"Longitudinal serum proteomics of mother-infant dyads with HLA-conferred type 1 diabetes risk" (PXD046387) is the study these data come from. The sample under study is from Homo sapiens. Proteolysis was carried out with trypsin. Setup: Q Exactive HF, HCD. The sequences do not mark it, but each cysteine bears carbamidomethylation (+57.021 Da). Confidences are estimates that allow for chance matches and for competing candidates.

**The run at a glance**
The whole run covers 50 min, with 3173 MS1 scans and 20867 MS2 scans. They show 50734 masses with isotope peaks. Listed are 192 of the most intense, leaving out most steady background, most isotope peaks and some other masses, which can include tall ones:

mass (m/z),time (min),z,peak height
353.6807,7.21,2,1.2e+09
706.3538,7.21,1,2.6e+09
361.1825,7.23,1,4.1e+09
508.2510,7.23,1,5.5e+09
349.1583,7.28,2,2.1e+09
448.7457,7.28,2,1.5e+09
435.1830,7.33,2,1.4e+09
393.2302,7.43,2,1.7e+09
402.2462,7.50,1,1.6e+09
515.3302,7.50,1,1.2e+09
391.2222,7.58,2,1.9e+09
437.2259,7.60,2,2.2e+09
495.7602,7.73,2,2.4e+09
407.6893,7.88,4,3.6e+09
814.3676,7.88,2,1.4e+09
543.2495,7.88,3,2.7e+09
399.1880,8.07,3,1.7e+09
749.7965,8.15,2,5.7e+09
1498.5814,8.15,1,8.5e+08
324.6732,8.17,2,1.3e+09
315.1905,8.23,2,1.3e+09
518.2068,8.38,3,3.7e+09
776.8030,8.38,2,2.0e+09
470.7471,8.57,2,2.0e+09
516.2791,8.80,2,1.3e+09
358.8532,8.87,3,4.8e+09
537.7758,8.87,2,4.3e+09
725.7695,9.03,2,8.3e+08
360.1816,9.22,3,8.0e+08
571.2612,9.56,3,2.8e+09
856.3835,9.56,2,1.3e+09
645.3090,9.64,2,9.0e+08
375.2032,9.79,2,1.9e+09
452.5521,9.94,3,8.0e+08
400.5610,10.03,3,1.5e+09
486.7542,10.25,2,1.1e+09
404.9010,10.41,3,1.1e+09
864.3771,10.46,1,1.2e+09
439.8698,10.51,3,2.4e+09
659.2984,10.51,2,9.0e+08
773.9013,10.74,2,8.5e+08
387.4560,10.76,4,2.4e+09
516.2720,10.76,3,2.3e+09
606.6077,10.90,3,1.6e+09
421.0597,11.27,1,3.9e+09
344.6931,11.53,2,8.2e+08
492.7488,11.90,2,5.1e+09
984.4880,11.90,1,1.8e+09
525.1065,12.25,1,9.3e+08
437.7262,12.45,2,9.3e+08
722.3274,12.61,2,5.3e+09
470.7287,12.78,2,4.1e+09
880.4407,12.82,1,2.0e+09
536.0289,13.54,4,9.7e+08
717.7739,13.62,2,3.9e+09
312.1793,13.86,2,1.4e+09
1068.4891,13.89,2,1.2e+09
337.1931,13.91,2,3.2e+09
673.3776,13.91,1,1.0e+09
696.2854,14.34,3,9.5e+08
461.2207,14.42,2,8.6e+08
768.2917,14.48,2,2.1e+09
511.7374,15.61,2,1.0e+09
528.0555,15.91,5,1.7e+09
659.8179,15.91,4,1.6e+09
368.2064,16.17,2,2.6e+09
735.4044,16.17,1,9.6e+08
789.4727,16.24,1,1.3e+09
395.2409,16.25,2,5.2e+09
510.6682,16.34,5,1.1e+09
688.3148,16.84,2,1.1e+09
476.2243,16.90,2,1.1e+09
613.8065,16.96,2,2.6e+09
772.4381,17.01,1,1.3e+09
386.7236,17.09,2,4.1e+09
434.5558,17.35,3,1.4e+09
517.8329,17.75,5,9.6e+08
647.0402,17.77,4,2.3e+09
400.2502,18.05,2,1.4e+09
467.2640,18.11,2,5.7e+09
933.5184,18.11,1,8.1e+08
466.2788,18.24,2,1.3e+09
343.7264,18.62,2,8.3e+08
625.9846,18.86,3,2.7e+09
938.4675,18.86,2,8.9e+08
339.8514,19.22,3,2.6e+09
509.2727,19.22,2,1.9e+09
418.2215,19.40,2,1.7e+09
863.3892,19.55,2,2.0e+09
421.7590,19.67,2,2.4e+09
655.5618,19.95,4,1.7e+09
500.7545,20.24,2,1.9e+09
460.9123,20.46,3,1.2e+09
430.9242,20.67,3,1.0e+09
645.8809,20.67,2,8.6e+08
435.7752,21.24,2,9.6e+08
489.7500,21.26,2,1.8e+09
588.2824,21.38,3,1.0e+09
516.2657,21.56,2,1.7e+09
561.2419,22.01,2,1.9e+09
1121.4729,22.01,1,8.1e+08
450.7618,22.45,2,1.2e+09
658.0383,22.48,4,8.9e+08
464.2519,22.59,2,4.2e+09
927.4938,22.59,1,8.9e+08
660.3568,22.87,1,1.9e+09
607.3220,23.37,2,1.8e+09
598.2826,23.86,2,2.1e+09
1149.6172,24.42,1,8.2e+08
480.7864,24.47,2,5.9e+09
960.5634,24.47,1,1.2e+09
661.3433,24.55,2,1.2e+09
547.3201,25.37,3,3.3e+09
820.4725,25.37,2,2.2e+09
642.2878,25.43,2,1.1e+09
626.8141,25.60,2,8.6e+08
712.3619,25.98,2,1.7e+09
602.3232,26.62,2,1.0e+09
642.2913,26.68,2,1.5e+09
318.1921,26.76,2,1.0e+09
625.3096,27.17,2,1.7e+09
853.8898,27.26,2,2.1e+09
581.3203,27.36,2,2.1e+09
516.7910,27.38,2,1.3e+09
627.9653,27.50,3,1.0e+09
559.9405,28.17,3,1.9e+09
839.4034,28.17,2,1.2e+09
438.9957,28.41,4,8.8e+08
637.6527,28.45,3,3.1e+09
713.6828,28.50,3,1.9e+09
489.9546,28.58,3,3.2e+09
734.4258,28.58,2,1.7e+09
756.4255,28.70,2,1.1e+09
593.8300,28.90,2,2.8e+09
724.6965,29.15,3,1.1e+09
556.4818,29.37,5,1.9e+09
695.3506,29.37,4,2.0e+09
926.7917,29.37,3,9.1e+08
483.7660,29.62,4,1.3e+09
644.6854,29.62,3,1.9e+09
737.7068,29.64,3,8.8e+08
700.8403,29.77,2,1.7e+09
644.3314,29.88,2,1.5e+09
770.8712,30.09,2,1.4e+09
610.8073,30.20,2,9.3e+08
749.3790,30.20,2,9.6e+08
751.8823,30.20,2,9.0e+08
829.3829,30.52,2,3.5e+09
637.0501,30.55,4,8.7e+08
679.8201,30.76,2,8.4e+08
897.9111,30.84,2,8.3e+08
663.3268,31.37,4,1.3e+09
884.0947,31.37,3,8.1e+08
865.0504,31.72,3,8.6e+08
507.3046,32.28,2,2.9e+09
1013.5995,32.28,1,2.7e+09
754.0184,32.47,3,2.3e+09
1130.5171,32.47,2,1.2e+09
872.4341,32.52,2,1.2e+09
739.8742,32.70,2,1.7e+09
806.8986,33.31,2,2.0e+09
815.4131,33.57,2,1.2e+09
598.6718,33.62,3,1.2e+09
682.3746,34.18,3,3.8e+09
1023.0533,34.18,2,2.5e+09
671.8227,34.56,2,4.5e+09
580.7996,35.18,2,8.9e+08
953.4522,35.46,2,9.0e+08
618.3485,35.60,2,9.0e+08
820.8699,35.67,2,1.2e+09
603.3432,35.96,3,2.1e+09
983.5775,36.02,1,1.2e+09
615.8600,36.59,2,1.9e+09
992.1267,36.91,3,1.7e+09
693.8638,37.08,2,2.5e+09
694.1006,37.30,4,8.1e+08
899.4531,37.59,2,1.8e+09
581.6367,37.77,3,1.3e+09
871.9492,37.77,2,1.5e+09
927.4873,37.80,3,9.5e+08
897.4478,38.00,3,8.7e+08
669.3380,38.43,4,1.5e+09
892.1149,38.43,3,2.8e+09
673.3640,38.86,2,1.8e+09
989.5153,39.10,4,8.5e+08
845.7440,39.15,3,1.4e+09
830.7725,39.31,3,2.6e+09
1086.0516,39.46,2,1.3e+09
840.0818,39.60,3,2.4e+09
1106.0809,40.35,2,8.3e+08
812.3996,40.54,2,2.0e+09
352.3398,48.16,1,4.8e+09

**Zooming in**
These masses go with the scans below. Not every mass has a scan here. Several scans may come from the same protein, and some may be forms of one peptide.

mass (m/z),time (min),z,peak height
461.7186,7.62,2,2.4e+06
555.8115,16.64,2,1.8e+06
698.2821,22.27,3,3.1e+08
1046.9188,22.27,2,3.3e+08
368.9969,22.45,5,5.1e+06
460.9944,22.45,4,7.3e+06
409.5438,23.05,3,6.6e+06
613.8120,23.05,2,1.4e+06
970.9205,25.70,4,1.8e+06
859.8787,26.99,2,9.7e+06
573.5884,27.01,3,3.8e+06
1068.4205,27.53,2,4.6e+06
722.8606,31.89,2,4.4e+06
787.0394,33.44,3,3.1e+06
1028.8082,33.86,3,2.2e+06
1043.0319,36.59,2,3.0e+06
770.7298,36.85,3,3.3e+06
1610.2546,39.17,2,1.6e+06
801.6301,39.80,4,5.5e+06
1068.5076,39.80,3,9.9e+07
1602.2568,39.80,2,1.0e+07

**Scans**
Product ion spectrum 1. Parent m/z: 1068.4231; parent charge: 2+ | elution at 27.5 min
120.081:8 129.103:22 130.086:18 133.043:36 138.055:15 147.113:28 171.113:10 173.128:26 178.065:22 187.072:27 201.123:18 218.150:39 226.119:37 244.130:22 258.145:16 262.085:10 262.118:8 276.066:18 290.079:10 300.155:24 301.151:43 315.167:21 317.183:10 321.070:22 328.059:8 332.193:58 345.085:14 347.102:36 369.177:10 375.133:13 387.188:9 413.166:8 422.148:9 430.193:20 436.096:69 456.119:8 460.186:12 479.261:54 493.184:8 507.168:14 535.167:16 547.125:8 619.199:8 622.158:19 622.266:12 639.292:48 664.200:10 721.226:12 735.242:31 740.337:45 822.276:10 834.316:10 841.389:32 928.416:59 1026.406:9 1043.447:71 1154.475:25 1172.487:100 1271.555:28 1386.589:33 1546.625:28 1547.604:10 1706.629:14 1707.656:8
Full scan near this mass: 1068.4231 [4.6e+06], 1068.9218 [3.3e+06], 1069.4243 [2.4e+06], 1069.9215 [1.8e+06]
Explained peaks: [(147.113, "y1"), (218.150, "y2"), (332.193, "y3"), (479.261, "y4"), (639.292, "y5"), (740.337, "y6"), (841.389, "y7"), (928.416, "y8"), (1043.447, "y9"), (1172.487, "y10"), (1271.555, "y11"), (1386.589, "y12"), (1546.625, "y13"), (1706.629, "y14"), (244.130, "b2"), (301.151, "b3"), (430.193, "b4"), (129.103, "y1-H2O"), (130.086, "y1-NH3"), (201.123, "y2-NH3"), (315.167, "y3-NH3"), (622.266, "y5-NH3"), (1154.475, "y10-H2O"), (226.119, "b2-H2O"), (171.113, "int LG"), (187.072, "int GE"), (262.085, "int TC"), (262.118, "int FN"), (276.066, "int CD"), (290.079, "int EC"), (300.155, "int LGE"), (321.070, "int CC"), (347.102, "int GEC"), (375.133, "int CDV"), (422.148, "int CFN"), (436.096, "int CCD"), (460.186, "int LGEC"), (493.184, "int CFNA"), (535.167, "int CCDV"), (120.081, "F immonium"), (133.043, "C(cam) immonium")]
Matches:
* (+43.01)-SLGECCDVEDSTTCFNAK - 85%
Source protein: Vitamin D-binding protein (GC, P02774)

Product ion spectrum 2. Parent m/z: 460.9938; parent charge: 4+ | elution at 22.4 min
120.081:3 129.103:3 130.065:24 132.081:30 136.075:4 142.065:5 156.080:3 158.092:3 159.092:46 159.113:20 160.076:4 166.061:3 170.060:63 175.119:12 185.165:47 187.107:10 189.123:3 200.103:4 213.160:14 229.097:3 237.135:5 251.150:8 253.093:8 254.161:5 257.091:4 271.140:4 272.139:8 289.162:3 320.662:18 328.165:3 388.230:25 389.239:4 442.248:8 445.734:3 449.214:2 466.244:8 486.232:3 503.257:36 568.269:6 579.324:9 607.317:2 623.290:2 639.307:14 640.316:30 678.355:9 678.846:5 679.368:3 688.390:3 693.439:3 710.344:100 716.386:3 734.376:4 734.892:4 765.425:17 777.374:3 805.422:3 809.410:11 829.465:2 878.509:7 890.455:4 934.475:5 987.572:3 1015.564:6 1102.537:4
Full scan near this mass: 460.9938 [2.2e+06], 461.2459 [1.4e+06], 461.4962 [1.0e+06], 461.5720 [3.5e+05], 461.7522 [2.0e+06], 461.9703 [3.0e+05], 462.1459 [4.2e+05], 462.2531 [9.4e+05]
Explained peaks: [(175.119, "y1"), (289.162, "y2"), (388.230, "y3"), (503.257, "y4"), (640.316, "y5"), (320.662, "y5 2+"), (777.374, "y6"), (890.455, "y7"), (445.734, "y7 2+"), (1102.537, "y9"), (678.355, "y11 2+"), (734.892, "y12 2+"), (158.092, "y1-NH3"), (272.139, "y2-NH3"), (486.232, "y4-NH3"), (623.290, "y5-NH3"), (934.475, "b8-NH3"), (466.244, "int PRPD"), (579.324, "int PRPDL"), (716.386, "int PRPDLH"), (159.092, "W immonium")]
Matches:
* WSVLPRPDLHHDVNR - 99%
Source protein: Attractin (ATRN, O75882)

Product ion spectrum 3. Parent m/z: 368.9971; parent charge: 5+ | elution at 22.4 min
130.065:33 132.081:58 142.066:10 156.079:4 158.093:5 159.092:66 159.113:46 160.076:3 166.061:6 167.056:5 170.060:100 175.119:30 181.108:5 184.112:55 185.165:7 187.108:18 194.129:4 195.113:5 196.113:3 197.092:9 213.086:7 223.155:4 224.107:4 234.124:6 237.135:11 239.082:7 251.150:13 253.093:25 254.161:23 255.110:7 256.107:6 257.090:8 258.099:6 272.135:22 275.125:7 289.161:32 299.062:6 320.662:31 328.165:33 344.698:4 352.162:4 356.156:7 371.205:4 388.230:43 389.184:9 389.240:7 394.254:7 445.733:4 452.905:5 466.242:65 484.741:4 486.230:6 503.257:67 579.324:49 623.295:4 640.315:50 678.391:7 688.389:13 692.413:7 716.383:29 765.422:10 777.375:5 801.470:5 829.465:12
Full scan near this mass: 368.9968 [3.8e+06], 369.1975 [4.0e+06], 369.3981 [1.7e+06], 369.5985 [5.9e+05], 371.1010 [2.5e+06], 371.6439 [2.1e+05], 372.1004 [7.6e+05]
Same neutral mass as scan 2, in a different charge state and at about the same time. The peaks in common include scan 2's y1, y2, y3, y4, y5, y5 2+, y6 and y7 2+.
Explained peaks: [(175.119, "y1"), (289.161, "y2"), (388.230, "y3"), (503.257, "y4"), (640.315, "y5"), (320.662, "y5 2+"), (777.375, "y6"), (445.733, "y7 2+"), (158.093, "y1-NH3"), (272.135, "y2-NH3"), (371.205, "y3-NH3"), (486.230, "y4-NH3"), (623.295, "y5-NH3"), (256.107, "b2-H2O"), (352.162, "int HDV"), (466.242, "int PRPD"), (579.324, "int PRPDL"), (716.383, "int PRPDLH"), (159.092, "W immonium")]
Matches:
* WSVLPRPDLHHDVNR - 99%
Source protein: Attractin (ATRN, O75882)

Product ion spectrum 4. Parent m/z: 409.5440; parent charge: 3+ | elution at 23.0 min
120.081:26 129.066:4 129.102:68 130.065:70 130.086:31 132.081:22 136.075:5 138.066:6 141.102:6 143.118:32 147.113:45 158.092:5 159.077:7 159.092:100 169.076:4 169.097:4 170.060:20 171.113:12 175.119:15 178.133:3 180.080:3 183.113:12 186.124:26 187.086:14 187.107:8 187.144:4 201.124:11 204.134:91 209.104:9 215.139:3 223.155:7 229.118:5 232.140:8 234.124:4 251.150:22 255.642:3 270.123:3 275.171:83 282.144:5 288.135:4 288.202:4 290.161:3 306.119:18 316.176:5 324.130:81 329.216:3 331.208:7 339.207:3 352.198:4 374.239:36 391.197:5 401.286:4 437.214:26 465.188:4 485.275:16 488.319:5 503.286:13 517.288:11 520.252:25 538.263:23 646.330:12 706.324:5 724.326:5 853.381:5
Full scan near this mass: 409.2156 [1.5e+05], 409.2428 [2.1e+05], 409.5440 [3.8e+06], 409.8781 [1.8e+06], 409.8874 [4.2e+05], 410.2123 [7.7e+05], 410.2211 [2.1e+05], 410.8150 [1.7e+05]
Explained peaks: [(147.113, "y1"), (204.134, "y2"), (275.171, "y3"), (374.239, "y4"), (503.286, "y5"), (324.130, "b3"), (437.214, "b4"), (538.263, "b5"), (853.381, "b7"), (129.102, "y1-H2O"), (130.086, "y1-NH3"), (186.124, "y2-H2O"), (187.107, "y2-NH3"), (485.275, "y5-H2O"), (306.119, "b3-H2O"), (520.252, "b5-H2O"), (706.324, "b6-H2O"), (159.077, "a2"), (129.066, "int AG"), (143.118, "int VA-CO"), (171.113, "int VA"), (187.144, "int LT-CO"), (201.124, "int EV-CO"), (209.104, "int AH"), (215.139, "int LT"), (223.155, "int HL-CO"), (229.118, "int EV"), (251.150, "int HL"), (270.123, "int TW-H2O"), (288.135, "int TW"), (352.198, "int HLT"), (159.092, "W immonium")]
Matches:
* DAHLTWEVAGK - 99%
Source protein: Immunoglobulin delta heavy chain (P0DOX3) (or a close relative)

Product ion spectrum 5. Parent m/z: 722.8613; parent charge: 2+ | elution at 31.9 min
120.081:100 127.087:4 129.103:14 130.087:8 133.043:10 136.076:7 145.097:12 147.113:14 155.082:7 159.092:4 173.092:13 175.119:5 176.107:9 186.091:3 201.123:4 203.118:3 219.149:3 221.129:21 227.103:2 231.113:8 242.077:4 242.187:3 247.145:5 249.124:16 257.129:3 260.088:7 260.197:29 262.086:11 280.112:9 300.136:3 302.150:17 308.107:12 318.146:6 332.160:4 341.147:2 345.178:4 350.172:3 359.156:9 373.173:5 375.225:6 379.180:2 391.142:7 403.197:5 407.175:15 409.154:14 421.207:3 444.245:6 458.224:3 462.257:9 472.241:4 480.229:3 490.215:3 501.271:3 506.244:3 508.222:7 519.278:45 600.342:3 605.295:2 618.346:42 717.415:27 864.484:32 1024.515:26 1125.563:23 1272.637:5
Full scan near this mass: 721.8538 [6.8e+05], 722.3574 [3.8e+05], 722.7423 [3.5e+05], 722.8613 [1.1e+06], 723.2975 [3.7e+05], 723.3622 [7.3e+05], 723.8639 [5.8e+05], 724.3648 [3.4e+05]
Explained peaks: [(147.113, "y1"), (260.197, "y2"), (375.225, "y3"), (462.257, "y4"), (519.278, "y5"), (618.346, "y6"), (717.415, "y7"), (864.484, "y8"), (1024.515, "y9"), (1125.563, "y10"), (1272.637, "y11"), (173.092, "b2"), (421.207, "b4"), (129.103, "y1-H2O"), (130.087, "y1-NH3"), (242.187, "y2-H2O"), (444.245, "y4-H2O"), (501.271, "y5-H2O"), (600.342, "y6-H2O"), (155.082, "b2-H2O"), (302.150, "b3-H2O"), (403.197, "b4-H2O"), (145.097, "a2"), (219.149, "int FV-CO"), (221.129, "int TF-CO"), (231.113, "int TF-H2O"), (242.077, "int GSD-H2O"), (247.145, "int FV"), (249.124, "int TF"), (260.088, "int GSD"), (262.086, "int TC"), (280.112, "int CF-CO"), (308.107, "int CF"), (332.160, "int TFT-H2O"), (350.172, "int TFT"), (359.156, "int VGSD"), (373.173, "int GSDL"), (391.142, "int FTC-H2O"), (407.175, "int CFV"), (409.154, "int FTC"), (506.244, "int CFVV"), (508.222, "int TCFV"), (120.081, "F immonium"), (133.043, "C(cam) immonium")]
Matches:
* ATFTCFVVGSDLK - 99%
Source protein: Immunoglobulin delta heavy chain (P0DOX3) (or a close relative)

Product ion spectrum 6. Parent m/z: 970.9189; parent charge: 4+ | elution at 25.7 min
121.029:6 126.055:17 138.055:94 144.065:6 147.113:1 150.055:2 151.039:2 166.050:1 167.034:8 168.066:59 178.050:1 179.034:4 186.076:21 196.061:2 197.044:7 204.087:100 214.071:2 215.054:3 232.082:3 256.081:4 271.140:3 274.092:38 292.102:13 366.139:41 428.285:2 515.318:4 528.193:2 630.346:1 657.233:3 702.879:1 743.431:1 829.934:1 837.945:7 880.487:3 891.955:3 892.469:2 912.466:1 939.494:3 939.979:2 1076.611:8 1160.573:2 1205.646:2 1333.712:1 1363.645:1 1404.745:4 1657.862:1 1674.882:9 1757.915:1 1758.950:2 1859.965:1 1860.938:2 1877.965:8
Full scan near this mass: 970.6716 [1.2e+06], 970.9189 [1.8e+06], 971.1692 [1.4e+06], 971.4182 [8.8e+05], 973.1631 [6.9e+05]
Explained peaks: none
Matches: no peptide assigned

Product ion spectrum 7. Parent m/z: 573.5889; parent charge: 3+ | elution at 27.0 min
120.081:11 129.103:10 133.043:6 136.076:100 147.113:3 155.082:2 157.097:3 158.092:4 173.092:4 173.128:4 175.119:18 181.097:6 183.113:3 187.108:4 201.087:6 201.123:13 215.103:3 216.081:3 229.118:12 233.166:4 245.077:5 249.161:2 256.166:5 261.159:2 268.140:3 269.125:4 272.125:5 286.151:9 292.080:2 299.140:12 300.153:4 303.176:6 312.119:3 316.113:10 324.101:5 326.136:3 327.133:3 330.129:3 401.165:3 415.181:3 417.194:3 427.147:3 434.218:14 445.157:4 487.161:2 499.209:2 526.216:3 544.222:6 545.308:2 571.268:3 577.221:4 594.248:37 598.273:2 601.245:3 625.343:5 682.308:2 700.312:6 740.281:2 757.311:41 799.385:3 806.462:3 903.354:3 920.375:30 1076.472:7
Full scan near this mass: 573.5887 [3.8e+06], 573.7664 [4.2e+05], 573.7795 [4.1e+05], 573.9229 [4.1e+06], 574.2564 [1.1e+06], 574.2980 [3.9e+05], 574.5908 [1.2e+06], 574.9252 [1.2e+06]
Explained peaks: [(175.119, "y1"), (303.176, "y2"), (434.218, "y3"), (594.248, "y4"), (757.311, "y5"), (920.375, "y6"), (1076.472, "y8"), (229.118, "b2"), (300.153, "b3"), (544.222, "b5"), (700.312, "b7"), (799.385, "b8"), (158.092, "y1-NH3"), (286.151, "y2-NH3"), (417.194, "y3-NH3"), (577.221, "y4-NH3"), (740.281, "y5-NH3"), (903.354, "y6-NH3"), (526.216, "b5-H2O"), (682.308, "b7-H2O"), (201.123, "a2"), (129.103, "int VG-CO"), (157.097, "int VG"), (173.092, "int EA-CO"), (187.108, "int DV-CO"), (201.087, "int EA"), (215.103, "int DV"), (245.077, "int ED"), (256.166, "int VGV"), (272.125, "int DVG"), (292.080, "int CM"), (299.140, "int YY-CO"), (312.119, "int EAE-H2O"), (316.113, "int AED"), (324.101, "int YC"), (327.133, "int YY"), (330.129, "int EAE"), (401.165, "int EDVG"), (415.181, "int AEDV"), (445.157, "int EAED"), (487.161, "int YYC"), (133.043, "C(cam) immonium"), (136.076, "Y immonium")]
Matches:
* VEAEDVGVYYCMQR - 99%
Source protein: Immunoglobulin kappa variable 2-40 (IGKV2-40, A0A087WW87)

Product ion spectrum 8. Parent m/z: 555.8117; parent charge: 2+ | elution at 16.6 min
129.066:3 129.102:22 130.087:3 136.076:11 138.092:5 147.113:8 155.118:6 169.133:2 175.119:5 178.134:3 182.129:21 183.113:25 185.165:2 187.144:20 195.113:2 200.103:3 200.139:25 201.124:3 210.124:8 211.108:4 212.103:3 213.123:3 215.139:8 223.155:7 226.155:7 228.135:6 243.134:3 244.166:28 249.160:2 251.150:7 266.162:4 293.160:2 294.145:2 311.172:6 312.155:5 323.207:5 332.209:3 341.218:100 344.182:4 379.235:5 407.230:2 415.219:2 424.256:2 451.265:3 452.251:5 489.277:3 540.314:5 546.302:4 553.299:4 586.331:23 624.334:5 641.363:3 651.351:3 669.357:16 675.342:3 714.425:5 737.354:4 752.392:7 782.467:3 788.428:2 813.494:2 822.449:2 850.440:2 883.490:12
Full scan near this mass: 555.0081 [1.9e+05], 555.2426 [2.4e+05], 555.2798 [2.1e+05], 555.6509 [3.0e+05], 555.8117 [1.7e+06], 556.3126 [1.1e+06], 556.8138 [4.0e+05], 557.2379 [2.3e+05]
Explained peaks: [(147.113, "y1"), (244.166, "y2"), (341.218, "y3"), (540.314, "y5"), (669.357, "y6"), (883.490, "y8"), (228.135, "b2"), (129.102, "y1-H2O"), (130.087, "y1-NH3"), (226.155, "y2-H2O"), (323.207, "y3-H2O"), (451.265, "y4-H2O"), (452.251, "y4-NH3"), (651.351, "y6-H2O"), (210.124, "b2-H2O"), (211.108, "b2-NH3"), (311.172, "b3-H2O"), (312.155, "b3-NH3"), (424.256, "b4-H2O"), (553.299, "b5-H2O"), (624.334, "b6-H2O"), (752.392, "b7-H2O"), (200.139, "a2"), (183.113, "int VT-H2O"), (187.144, "int TI-CO"), (195.113, "int PP"), (200.103, "int AQ"), (201.124, "int VT"), (215.139, "int TI"), (243.134, "int IE"), (344.182, "int TIE"), (415.219, "int TIEA")]
Matches:
* QVTIEAQPPK - 99%
Source protein: Pregnancy-specific beta-1-glycoprotein 4 (PSG4, Q00888) (or a close relative)

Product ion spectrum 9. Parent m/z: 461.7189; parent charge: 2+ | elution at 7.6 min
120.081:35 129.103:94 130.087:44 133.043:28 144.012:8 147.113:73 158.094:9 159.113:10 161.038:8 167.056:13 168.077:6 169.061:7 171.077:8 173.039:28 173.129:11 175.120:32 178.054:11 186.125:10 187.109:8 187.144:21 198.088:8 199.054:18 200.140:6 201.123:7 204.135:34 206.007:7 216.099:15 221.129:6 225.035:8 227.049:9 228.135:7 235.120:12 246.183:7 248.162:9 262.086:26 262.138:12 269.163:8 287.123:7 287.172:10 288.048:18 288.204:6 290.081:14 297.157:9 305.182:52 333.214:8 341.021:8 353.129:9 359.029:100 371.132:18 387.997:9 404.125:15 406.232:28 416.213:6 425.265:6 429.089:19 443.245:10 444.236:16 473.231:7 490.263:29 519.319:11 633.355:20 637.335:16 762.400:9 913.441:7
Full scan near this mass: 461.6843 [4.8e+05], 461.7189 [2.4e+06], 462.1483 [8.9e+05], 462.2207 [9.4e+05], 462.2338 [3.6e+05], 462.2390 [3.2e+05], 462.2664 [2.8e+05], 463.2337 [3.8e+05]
Explained peaks: [(147.113, "y1"), (204.135, "y2"), (305.182, "y3"), (406.232, "y4"), (519.319, "y5"), (633.355, "y6"), (762.400, "y7"), (290.081, "b2"), (404.125, "b3"), (129.103, "y1-H2O"), (130.087, "y1-NH3"), (186.125, "y2-H2O"), (187.109, "y2-NH3"), (287.172, "y3-H2O"), (133.043, "a1"), (262.086, "a2")]
Matches:
* CENLTTGK - 99%
Source protein: Attractin (ATRN, O75882)

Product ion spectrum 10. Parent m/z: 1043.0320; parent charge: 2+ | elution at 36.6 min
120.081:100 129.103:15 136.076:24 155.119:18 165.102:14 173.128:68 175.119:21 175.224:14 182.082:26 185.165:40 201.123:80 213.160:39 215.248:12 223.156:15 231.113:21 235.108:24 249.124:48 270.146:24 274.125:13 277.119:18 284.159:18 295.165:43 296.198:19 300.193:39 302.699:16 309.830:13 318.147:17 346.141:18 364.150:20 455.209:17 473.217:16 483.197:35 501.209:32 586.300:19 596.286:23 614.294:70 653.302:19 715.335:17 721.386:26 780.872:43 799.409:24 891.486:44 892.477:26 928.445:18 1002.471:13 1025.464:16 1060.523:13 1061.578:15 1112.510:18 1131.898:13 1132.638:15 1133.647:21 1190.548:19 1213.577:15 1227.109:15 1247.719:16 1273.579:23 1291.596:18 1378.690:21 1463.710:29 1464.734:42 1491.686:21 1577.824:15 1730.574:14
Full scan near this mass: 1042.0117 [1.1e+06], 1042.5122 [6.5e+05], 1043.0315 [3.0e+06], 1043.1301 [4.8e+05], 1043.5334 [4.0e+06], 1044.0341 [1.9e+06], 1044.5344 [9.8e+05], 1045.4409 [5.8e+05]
Explained peaks: [(182.082, "y1"), (295.165, "y2"), (277.119, "b2"), (364.150, "b3"), (501.209, "b4"), (614.294, "b5"), (799.409, "b7"), (928.445, "b8"), (1190.548, "b10"), (1291.596, "b11"), (346.141, "b3-H2O"), (483.197, "b4-H2O"), (596.286, "b5-H2O"), (653.302, "b6-H2O"), (1025.464, "b9-H2O"), (1273.579, "b11-H2O"), (780.872, "b14-H2O 2+"), (249.124, "a2"), (473.217, "a4"), (586.300, "a5"), (173.128, "int SL-CO"), (185.165, "int LV-CO"), (201.123, "int SL"), (213.160, "int LV"), (235.108, "int FS"), (300.193, "int SLV"), (120.081, "F immonium"), (136.076, "Y immonium")]
Matches:
* EFSHLGKEDFTSLSLVLY - 99%
Source protein: Vitamin D-binding protein (GC, P02774)

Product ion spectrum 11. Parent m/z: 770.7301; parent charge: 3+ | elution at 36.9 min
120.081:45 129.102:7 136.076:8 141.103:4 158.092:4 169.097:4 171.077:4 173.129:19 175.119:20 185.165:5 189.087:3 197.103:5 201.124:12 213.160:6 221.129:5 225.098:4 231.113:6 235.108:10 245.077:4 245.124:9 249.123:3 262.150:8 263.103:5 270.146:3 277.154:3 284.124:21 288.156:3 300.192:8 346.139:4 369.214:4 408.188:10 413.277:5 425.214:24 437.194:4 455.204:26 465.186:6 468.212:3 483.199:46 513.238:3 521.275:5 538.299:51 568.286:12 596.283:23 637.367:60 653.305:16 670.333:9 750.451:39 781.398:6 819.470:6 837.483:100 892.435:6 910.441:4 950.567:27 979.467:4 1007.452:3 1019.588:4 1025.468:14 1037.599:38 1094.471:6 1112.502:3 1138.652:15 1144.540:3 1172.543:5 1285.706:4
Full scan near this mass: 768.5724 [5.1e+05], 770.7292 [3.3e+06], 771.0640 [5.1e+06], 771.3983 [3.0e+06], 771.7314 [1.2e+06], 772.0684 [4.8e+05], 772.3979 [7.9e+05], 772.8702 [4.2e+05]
Explained peaks: [(175.119, "y1"), (262.150, "y2"), (425.214, "y3"), (538.299, "y4"), (637.367, "y5"), (750.451, "y6"), (837.483, "y7"), (950.567, "y8"), (1037.599, "y9"), (1138.652, "y10"), (1285.706, "y11"), (346.139, "b3"), (483.199, "b4"), (596.283, "b5"), (653.305, "b6"), (781.398, "b7"), (910.441, "b8"), (1025.468, "b9"), (513.238, "b9 2+"), (1172.543, "b10"), (158.092, "y1-NH3"), (245.124, "y2-NH3"), (408.188, "y3-NH3"), (521.275, "y4-NH3"), (819.470, "y7-H2O"), (1019.588, "y9-H2O"), (465.186, "b4-H2O"), (892.435, "b8-H2O"), (1007.452, "b9-H2O"), (231.113, "a2"), (455.204, "a4"), (568.286, "a5"), (1144.540, "a10"), (171.077, "int TS-H2O"), (173.129, "int SL-CO"), (185.165, "int LV-CO"), (189.087, "int TS"), (197.103, "int SH-CO"), (201.124, "int SL"), (213.160, "int LV"), (221.129, "int FT-CO"), (225.098, "int SH"), (235.108, "int FS"), (245.077, "int ED"), (249.123, "int FT"), (263.103, "int DF"), (270.146, "int SLS-H2O"), (277.154, "int LY"), (288.156, "int SLS"), (300.192, "int SLV"), (413.277, "int LSLV"), (120.081, "F immonium"), (136.076, "Y immonium")]
Matches:
* (-18.01)-EFSHLGKEDFTSLSLVLYSR - 70%
Source protein: Vitamin D-binding protein (GC, P02774), if the peptide is right

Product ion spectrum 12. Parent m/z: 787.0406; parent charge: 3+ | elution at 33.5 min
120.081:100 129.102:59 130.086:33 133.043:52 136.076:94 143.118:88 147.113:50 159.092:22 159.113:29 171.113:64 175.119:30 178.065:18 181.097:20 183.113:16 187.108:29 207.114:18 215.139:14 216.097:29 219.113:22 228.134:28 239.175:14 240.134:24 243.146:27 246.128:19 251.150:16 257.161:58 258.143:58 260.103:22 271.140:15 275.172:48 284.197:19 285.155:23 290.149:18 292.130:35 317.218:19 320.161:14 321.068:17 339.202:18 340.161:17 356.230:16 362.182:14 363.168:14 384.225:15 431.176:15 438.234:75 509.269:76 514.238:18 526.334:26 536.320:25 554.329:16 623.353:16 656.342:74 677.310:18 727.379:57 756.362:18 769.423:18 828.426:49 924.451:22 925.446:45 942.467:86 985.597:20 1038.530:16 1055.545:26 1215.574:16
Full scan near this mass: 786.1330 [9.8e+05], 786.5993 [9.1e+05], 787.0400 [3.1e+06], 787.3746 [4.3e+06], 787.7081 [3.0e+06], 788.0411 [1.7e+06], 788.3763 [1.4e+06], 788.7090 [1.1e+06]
Explained peaks: [(147.113, "y1"), (275.172, "y2"), (438.234, "y3"), (509.269, "y4"), (656.342, "y5"), (727.379, "y6"), (828.426, "y7"), (942.467, "y8"), (1055.545, "y9"), (1215.574, "y10"), (171.113, "b2"), (284.197, "b3"), (554.329, "b7"), (129.102, "y1-H2O"), (130.086, "y1-NH3"), (257.161, "y2-H2O"), (258.143, "y2-NH3"), (320.161, "y5-NH3 2+"), (924.451, "y8-H2O"), (925.446, "y8-NH3"), (1038.530, "y9-NH3"), (536.320, "b7-H2O"), (623.353, "b8-H2O"), (143.118, "a2"), (526.334, "a7"), (159.113, "int VS-CO"), (187.108, "int VS"), (216.097, "int NT"), (219.113, "int AF"), (228.134, "int LN"), (271.140, "int GGGV"), (285.155, "int LGGG"), (290.149, "int AFA"), (292.130, "int YQ"), (321.068, "int CC"), (363.168, "int AYQ"), (431.176, "int SVED"), (120.081, "F immonium"), (133.043, "C(cam) immonium"), (136.076, "Y immonium")]
Matches:
* GLLGGGVSVEDCCLNTAFAYQK - 99%
Source protein: Properdin (CFP, P27918)

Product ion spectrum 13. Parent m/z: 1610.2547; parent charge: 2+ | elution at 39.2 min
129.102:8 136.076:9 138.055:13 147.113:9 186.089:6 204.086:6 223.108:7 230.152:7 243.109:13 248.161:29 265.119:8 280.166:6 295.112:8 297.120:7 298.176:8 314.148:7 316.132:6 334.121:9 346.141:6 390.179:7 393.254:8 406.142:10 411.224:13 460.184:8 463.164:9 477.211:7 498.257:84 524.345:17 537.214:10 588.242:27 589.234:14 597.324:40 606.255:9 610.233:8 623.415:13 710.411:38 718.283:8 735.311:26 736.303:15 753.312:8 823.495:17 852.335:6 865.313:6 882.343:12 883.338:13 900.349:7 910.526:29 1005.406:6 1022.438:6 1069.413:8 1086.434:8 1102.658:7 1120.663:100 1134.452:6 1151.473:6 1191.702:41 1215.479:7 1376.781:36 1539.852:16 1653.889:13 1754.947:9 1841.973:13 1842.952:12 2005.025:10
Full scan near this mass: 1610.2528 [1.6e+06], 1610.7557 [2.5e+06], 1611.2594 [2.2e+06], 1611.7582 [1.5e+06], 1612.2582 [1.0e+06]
Explained peaks: [(147.113, "y1"), (248.161, "y2"), (411.224, "y3"), (498.257, "y4"), (597.324, "y5"), (710.411, "y6"), (823.495, "y7"), (910.526, "y8"), (1120.663, "y10"), (1191.702, "y11"), (1376.781, "y13"), (1539.852, "y14"), (1653.889, "y15"), (1754.947, "y16"), (1841.973, "y17"), (2005.025, "y18"), (606.255, "b5"), (753.312, "b6"), (900.349, "b7"), (1086.434, "b8"), (1215.479, "b9"), (129.102, "y1-H2O"), (230.152, "y2-H2O"), (1102.658, "y10-H2O"), (346.141, "b3-H2O"), (460.184, "b4-H2O"), (588.242, "b5-H2O"), (589.234, "b5-NH3"), (735.311, "b6-H2O"), (736.303, "b6-NH3"), (882.343, "b7-H2O"), (883.338, "b7-NH3"), (1022.438, "b8-CH4SO"), (1069.413, "b8-NH3"), (265.119, "a2"), (186.089, "int AN"), (243.109, "int NQ"), (280.166, "int PLS-H2O"), (295.112, "int FM(+15.99)"), (298.176, "int PLS"), (314.148, "int ANQ"), (316.132, "int WE"), (334.121, "int M(+15.99)W"), (390.179, "int NQF"), (463.164, "int M(+15.99)WE"), (477.211, "int YANQ"), (524.345, "int PLSLL"), (537.214, "int NQFM(+15.99)"), (610.233, "int FM(+15.99)WE"), (623.415, "int PLSLLV"), (136.076, "Y immonium")]
Matches:
* EYANQFM(+15.99)WEYSTNYGQAPLSLLVSYTK - 99%
Source protein: Vitamin D-binding protein (GC, P02774)

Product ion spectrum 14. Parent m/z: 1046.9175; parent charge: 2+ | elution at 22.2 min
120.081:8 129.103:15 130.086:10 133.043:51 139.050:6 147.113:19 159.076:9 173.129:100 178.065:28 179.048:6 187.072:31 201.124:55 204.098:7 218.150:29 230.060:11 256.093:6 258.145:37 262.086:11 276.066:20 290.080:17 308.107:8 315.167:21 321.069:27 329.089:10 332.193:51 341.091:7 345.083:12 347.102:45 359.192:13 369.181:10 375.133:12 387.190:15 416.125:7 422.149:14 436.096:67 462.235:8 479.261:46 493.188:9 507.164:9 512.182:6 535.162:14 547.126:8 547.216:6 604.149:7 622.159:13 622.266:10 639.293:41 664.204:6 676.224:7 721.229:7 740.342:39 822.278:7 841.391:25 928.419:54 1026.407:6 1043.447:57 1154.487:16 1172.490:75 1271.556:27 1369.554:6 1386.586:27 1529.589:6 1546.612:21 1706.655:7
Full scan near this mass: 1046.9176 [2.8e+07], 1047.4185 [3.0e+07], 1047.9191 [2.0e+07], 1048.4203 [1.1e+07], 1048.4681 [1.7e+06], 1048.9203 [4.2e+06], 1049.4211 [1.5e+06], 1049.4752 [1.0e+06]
Compared with scan 1, the neutral mass is about 43.01 Da lighter. Recurring here: scan 1's y7, y8, y9, y10, y11, y12, y13 and y14. Moved by the same mass: that scan's b2 to 201.124, b3 to 258.145, b4 to 387.190.
Explained peaks: [(147.113, "y1"), (218.150, "y2"), (332.193, "y3"), (479.261, "y4"), (639.293, "y5"), (740.342, "y6"), (841.391, "y7"), (928.419, "y8"), (1043.447, "y9"), (1172.490, "y10"), (1271.556, "y11"), (1386.586, "y12"), (1546.612, "y13"), (1706.655, "y14"), (201.124, "b2"), (258.145, "b3"), (387.190, "b4"), (547.216, "b5"), (822.278, "b7"), (129.103, "y1-H2O"), (130.086, "y1-NH3"), (315.167, "y3-NH3"), (462.235, "y4-NH3"), (622.266, "y5-NH3"), (1154.487, "y10-H2O"), (1369.554, "y12-NH3"), (1529.589, "y13-NH3"), (369.181, "b4-H2O"), (173.129, "a2"), (359.192, "a4"), (159.076, "int GE-CO"), (187.072, "int GE"), (262.086, "int TC"), (276.066, "int CD"), (290.080, "int EC"), (308.107, "int CF"), (321.069, "int CC"), (329.089, "int GEC-H2O"), (347.102, "int GEC"), (375.133, "int CDV"), (422.149, "int CFN"), (436.096, "int CCD"), (493.188, "int CFNA"), (535.162, "int CCDV"), (120.081, "F immonium"), (133.043, "C(cam) immonium")]
Matches:
* SLGECCDVEDSTTCFNAK - 99%
Source protein: Vitamin D-binding protein (GC, P02774)

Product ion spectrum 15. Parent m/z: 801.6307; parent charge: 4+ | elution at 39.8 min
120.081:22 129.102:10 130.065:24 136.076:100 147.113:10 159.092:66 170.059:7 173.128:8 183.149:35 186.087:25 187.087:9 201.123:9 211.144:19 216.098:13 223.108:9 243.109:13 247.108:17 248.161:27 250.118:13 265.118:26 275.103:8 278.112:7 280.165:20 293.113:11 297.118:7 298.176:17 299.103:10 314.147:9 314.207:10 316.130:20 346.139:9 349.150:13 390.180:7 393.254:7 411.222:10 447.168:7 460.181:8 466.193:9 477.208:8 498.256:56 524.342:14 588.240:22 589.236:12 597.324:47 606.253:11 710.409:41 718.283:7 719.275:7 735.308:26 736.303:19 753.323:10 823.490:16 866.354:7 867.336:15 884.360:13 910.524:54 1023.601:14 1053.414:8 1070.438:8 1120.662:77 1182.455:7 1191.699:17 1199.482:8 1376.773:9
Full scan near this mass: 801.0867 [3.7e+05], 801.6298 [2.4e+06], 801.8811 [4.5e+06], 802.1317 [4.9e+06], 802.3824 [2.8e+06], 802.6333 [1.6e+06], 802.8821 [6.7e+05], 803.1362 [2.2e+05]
Relative to scan 13, this peptide measures about 16.00 Da lighter. Shared peaks include that scan's y4, y5, y6, y7, y8, y10, y11 and y13. Moved by the same mass: scan 13's b7 to 884.360, b8 to 1070.438, b9 to 1199.482.
Explained peaks: [(147.113, "y1"), (248.161, "y2"), (411.222, "y3"), (498.256, "y4"), (597.324, "y5"), (710.409, "y6"), (823.490, "y7"), (910.524, "y8"), (1023.601, "y9"), (1120.662, "y10"), (1191.699, "y11"), (1376.773, "y13"), (293.113, "b2"), (606.253, "b5"), (753.323, "b6"), (884.360, "b7"), (1070.438, "b8"), (1199.482, "b9"), (129.102, "y1-H2O"), (275.103, "b2-H2O"), (346.139, "b3-H2O"), (460.181, "b4-H2O"), (588.240, "b5-H2O"), (735.308, "b6-H2O"), (866.354, "b7-H2O"), (867.336, "b7-NH3"), (1053.414, "b8-NH3"), (1182.455, "b9-NH3"), (265.118, "a2"), (173.128, "int LS-CO"), (183.149, "int PL-CO"), (186.087, "int AN"), (201.123, "int LS"), (211.144, "int PL"), (216.098, "int TN"), (243.109, "int NQ"), (250.118, "int NY-CO"), (278.112, "int NY"), (280.165, "int PLS-H2O"), (298.176, "int PLS"), (314.147, "int ANQ"), (314.207, "int LSL"), (316.130, "int WE"), (349.150, "int YAN"), (390.180, "int NQF"), (447.168, "int MWE"), (466.193, "int YSTN"), (477.208, "int YANQ"), (524.342, "int PLSLL"), (120.081, "F immonium"), (136.076, "Y immonium"), (159.092, "W immonium")]
Matches:
* EYANQFMWEYSTNYGQAPLSLLVSYTK - 99%
Source protein: Vitamin D-binding protein (GC, P02774)

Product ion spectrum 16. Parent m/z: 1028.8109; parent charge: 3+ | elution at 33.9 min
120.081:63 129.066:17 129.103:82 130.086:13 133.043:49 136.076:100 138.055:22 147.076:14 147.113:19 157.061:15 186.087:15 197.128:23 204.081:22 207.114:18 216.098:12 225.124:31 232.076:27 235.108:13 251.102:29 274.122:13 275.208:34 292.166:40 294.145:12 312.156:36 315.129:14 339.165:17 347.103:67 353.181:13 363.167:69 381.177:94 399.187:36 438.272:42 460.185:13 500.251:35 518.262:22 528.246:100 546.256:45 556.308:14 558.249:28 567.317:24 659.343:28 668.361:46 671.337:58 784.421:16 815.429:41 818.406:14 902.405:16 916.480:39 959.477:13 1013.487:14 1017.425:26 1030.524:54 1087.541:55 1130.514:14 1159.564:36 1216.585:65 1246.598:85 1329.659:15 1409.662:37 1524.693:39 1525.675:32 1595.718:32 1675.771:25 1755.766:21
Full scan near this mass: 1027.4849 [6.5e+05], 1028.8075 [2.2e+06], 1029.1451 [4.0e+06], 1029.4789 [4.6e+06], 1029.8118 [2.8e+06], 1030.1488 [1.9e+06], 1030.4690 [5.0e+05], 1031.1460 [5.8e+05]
Explained peaks: [(147.113, "y1"), (275.208, "y2"), (438.272, "y3"), (567.317, "y4"), (668.361, "y5"), (815.429, "y6"), (916.480, "y7"), (1030.524, "y8"), (1159.564, "y9"), (1246.598, "y10"), (1409.662, "y11"), (1524.693, "y12"), (1595.718, "y13"), (1755.766, "y14"), (225.124, "b2"), (312.156, "b3"), (399.187, "b4"), (546.256, "b5"), (659.343, "b6"), (959.477, "b9"), (1087.541, "b10"), (1216.585, "b11"), (1329.659, "b12"), (1675.771, "b15"), (129.103, "y1-H2O"), (130.086, "y1-NH3"), (1013.487, "y8-NH3"), (207.114, "b2-H2O"), (294.145, "b3-H2O"), (381.177, "b4-H2O"), (528.246, "b5-H2O"), (197.128, "a2"), (518.262, "a5"), (186.087, "int GQ"), (204.081, "int CA-CO"), (216.098, "int NT"), (232.076, "int CA"), (235.108, "int SF"), (251.102, "int YS"), (274.122, "int LC"), (292.166, "int YK"), (315.129, "int GQE"), (347.103, "int CAD"), (363.167, "int NTF"), (460.185, "int LCAD"), (120.081, "F immonium"), (133.043, "C(cam) immonium"), (136.076, "Y immonium")]
Matches:
* (-18.01)-ELSSFIDKGQELCADYSENTFTEYKK - 75%
Source protein: Vitamin D-binding protein (GC, P02774), if the peptide is right

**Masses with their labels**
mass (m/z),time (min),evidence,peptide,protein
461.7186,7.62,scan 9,CENLTTGK,ATRN
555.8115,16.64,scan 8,QVTIEAQPPK,PSG4 (or a close relative)
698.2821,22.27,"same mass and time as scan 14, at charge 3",SLGECCDVEDSTTCFNAK,GC
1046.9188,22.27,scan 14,SLGECCDVEDSTTCFNAK,GC
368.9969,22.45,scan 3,WSVLPRPDLHHDVNR,ATRN
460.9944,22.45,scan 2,WSVLPRPDLHHDVNR,ATRN
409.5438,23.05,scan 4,DAHLTWEVAGK,Immunoglobulin delta heavy chain (P0DOX3) (or a close relative)
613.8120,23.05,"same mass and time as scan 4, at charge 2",DAHLTWEVAGK,Immunoglobulin delta heavy chain (P0DOX3) (or a close relative)
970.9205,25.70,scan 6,no label,-
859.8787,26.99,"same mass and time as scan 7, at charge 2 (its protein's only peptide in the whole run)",VEAEDVGVYYCMQR,IGKV2-40 (rests on one peptide)
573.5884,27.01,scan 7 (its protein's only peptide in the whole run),VEAEDVGVYYCMQR,IGKV2-40 (rests on one peptide)
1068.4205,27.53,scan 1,(+43.01)-SLGECCDVEDSTTCFNAK,GC
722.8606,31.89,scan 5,ATFTCFVVGSDLK,Immunoglobulin delta heavy chain (P0DOX3) (or a close relative)
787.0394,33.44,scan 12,GLLGGGVSVEDCCLNTAFAYQK,CFP
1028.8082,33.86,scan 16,(-18.01)-ELSSFIDKGQELCADYSENTFTEYKK (uncertain),"GC, if the peptide is right"
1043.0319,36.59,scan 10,EFSHLGKEDFTSLSLVLY,GC
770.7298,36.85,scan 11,(-18.01)-EFSHLGKEDFTSLSLVLYSR (uncertain),"GC, if the peptide is right"
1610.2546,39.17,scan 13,EYANQFM(+15.99)WEYSTNYGQAPLSLLVSYTK,GC
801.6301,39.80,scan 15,EYANQFMWEYSTNYGQAPLSLLVSYTK,GC
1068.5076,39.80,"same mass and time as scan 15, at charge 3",EYANQFMWEYSTNYGQAPLSLLVSYTK,GC
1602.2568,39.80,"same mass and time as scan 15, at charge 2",EYANQFMWEYSTNYGQAPLSLLVSYTK,GC

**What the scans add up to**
- Scans 1, 10, 13, 14 and 15: 3 peptides of Vitamin D-binding protein (GC, P02774). These scans cover residues 31-48, 154-180 and 371-388 of its 474 residues. Scans 11 and 16 may belong here too.
- Scans 2, 3 and 9: 2 peptides of Attractin (ATRN, O75882). These scans cover residues 600-614 and 1080-1087 of its 1429 residues.
- Scans 4 and 5: 2 peptides of Immunoglobulin delta heavy chain (P0DOX3). These scans cover residues 315-338 of its 512 residues. Each could also come from a close relative.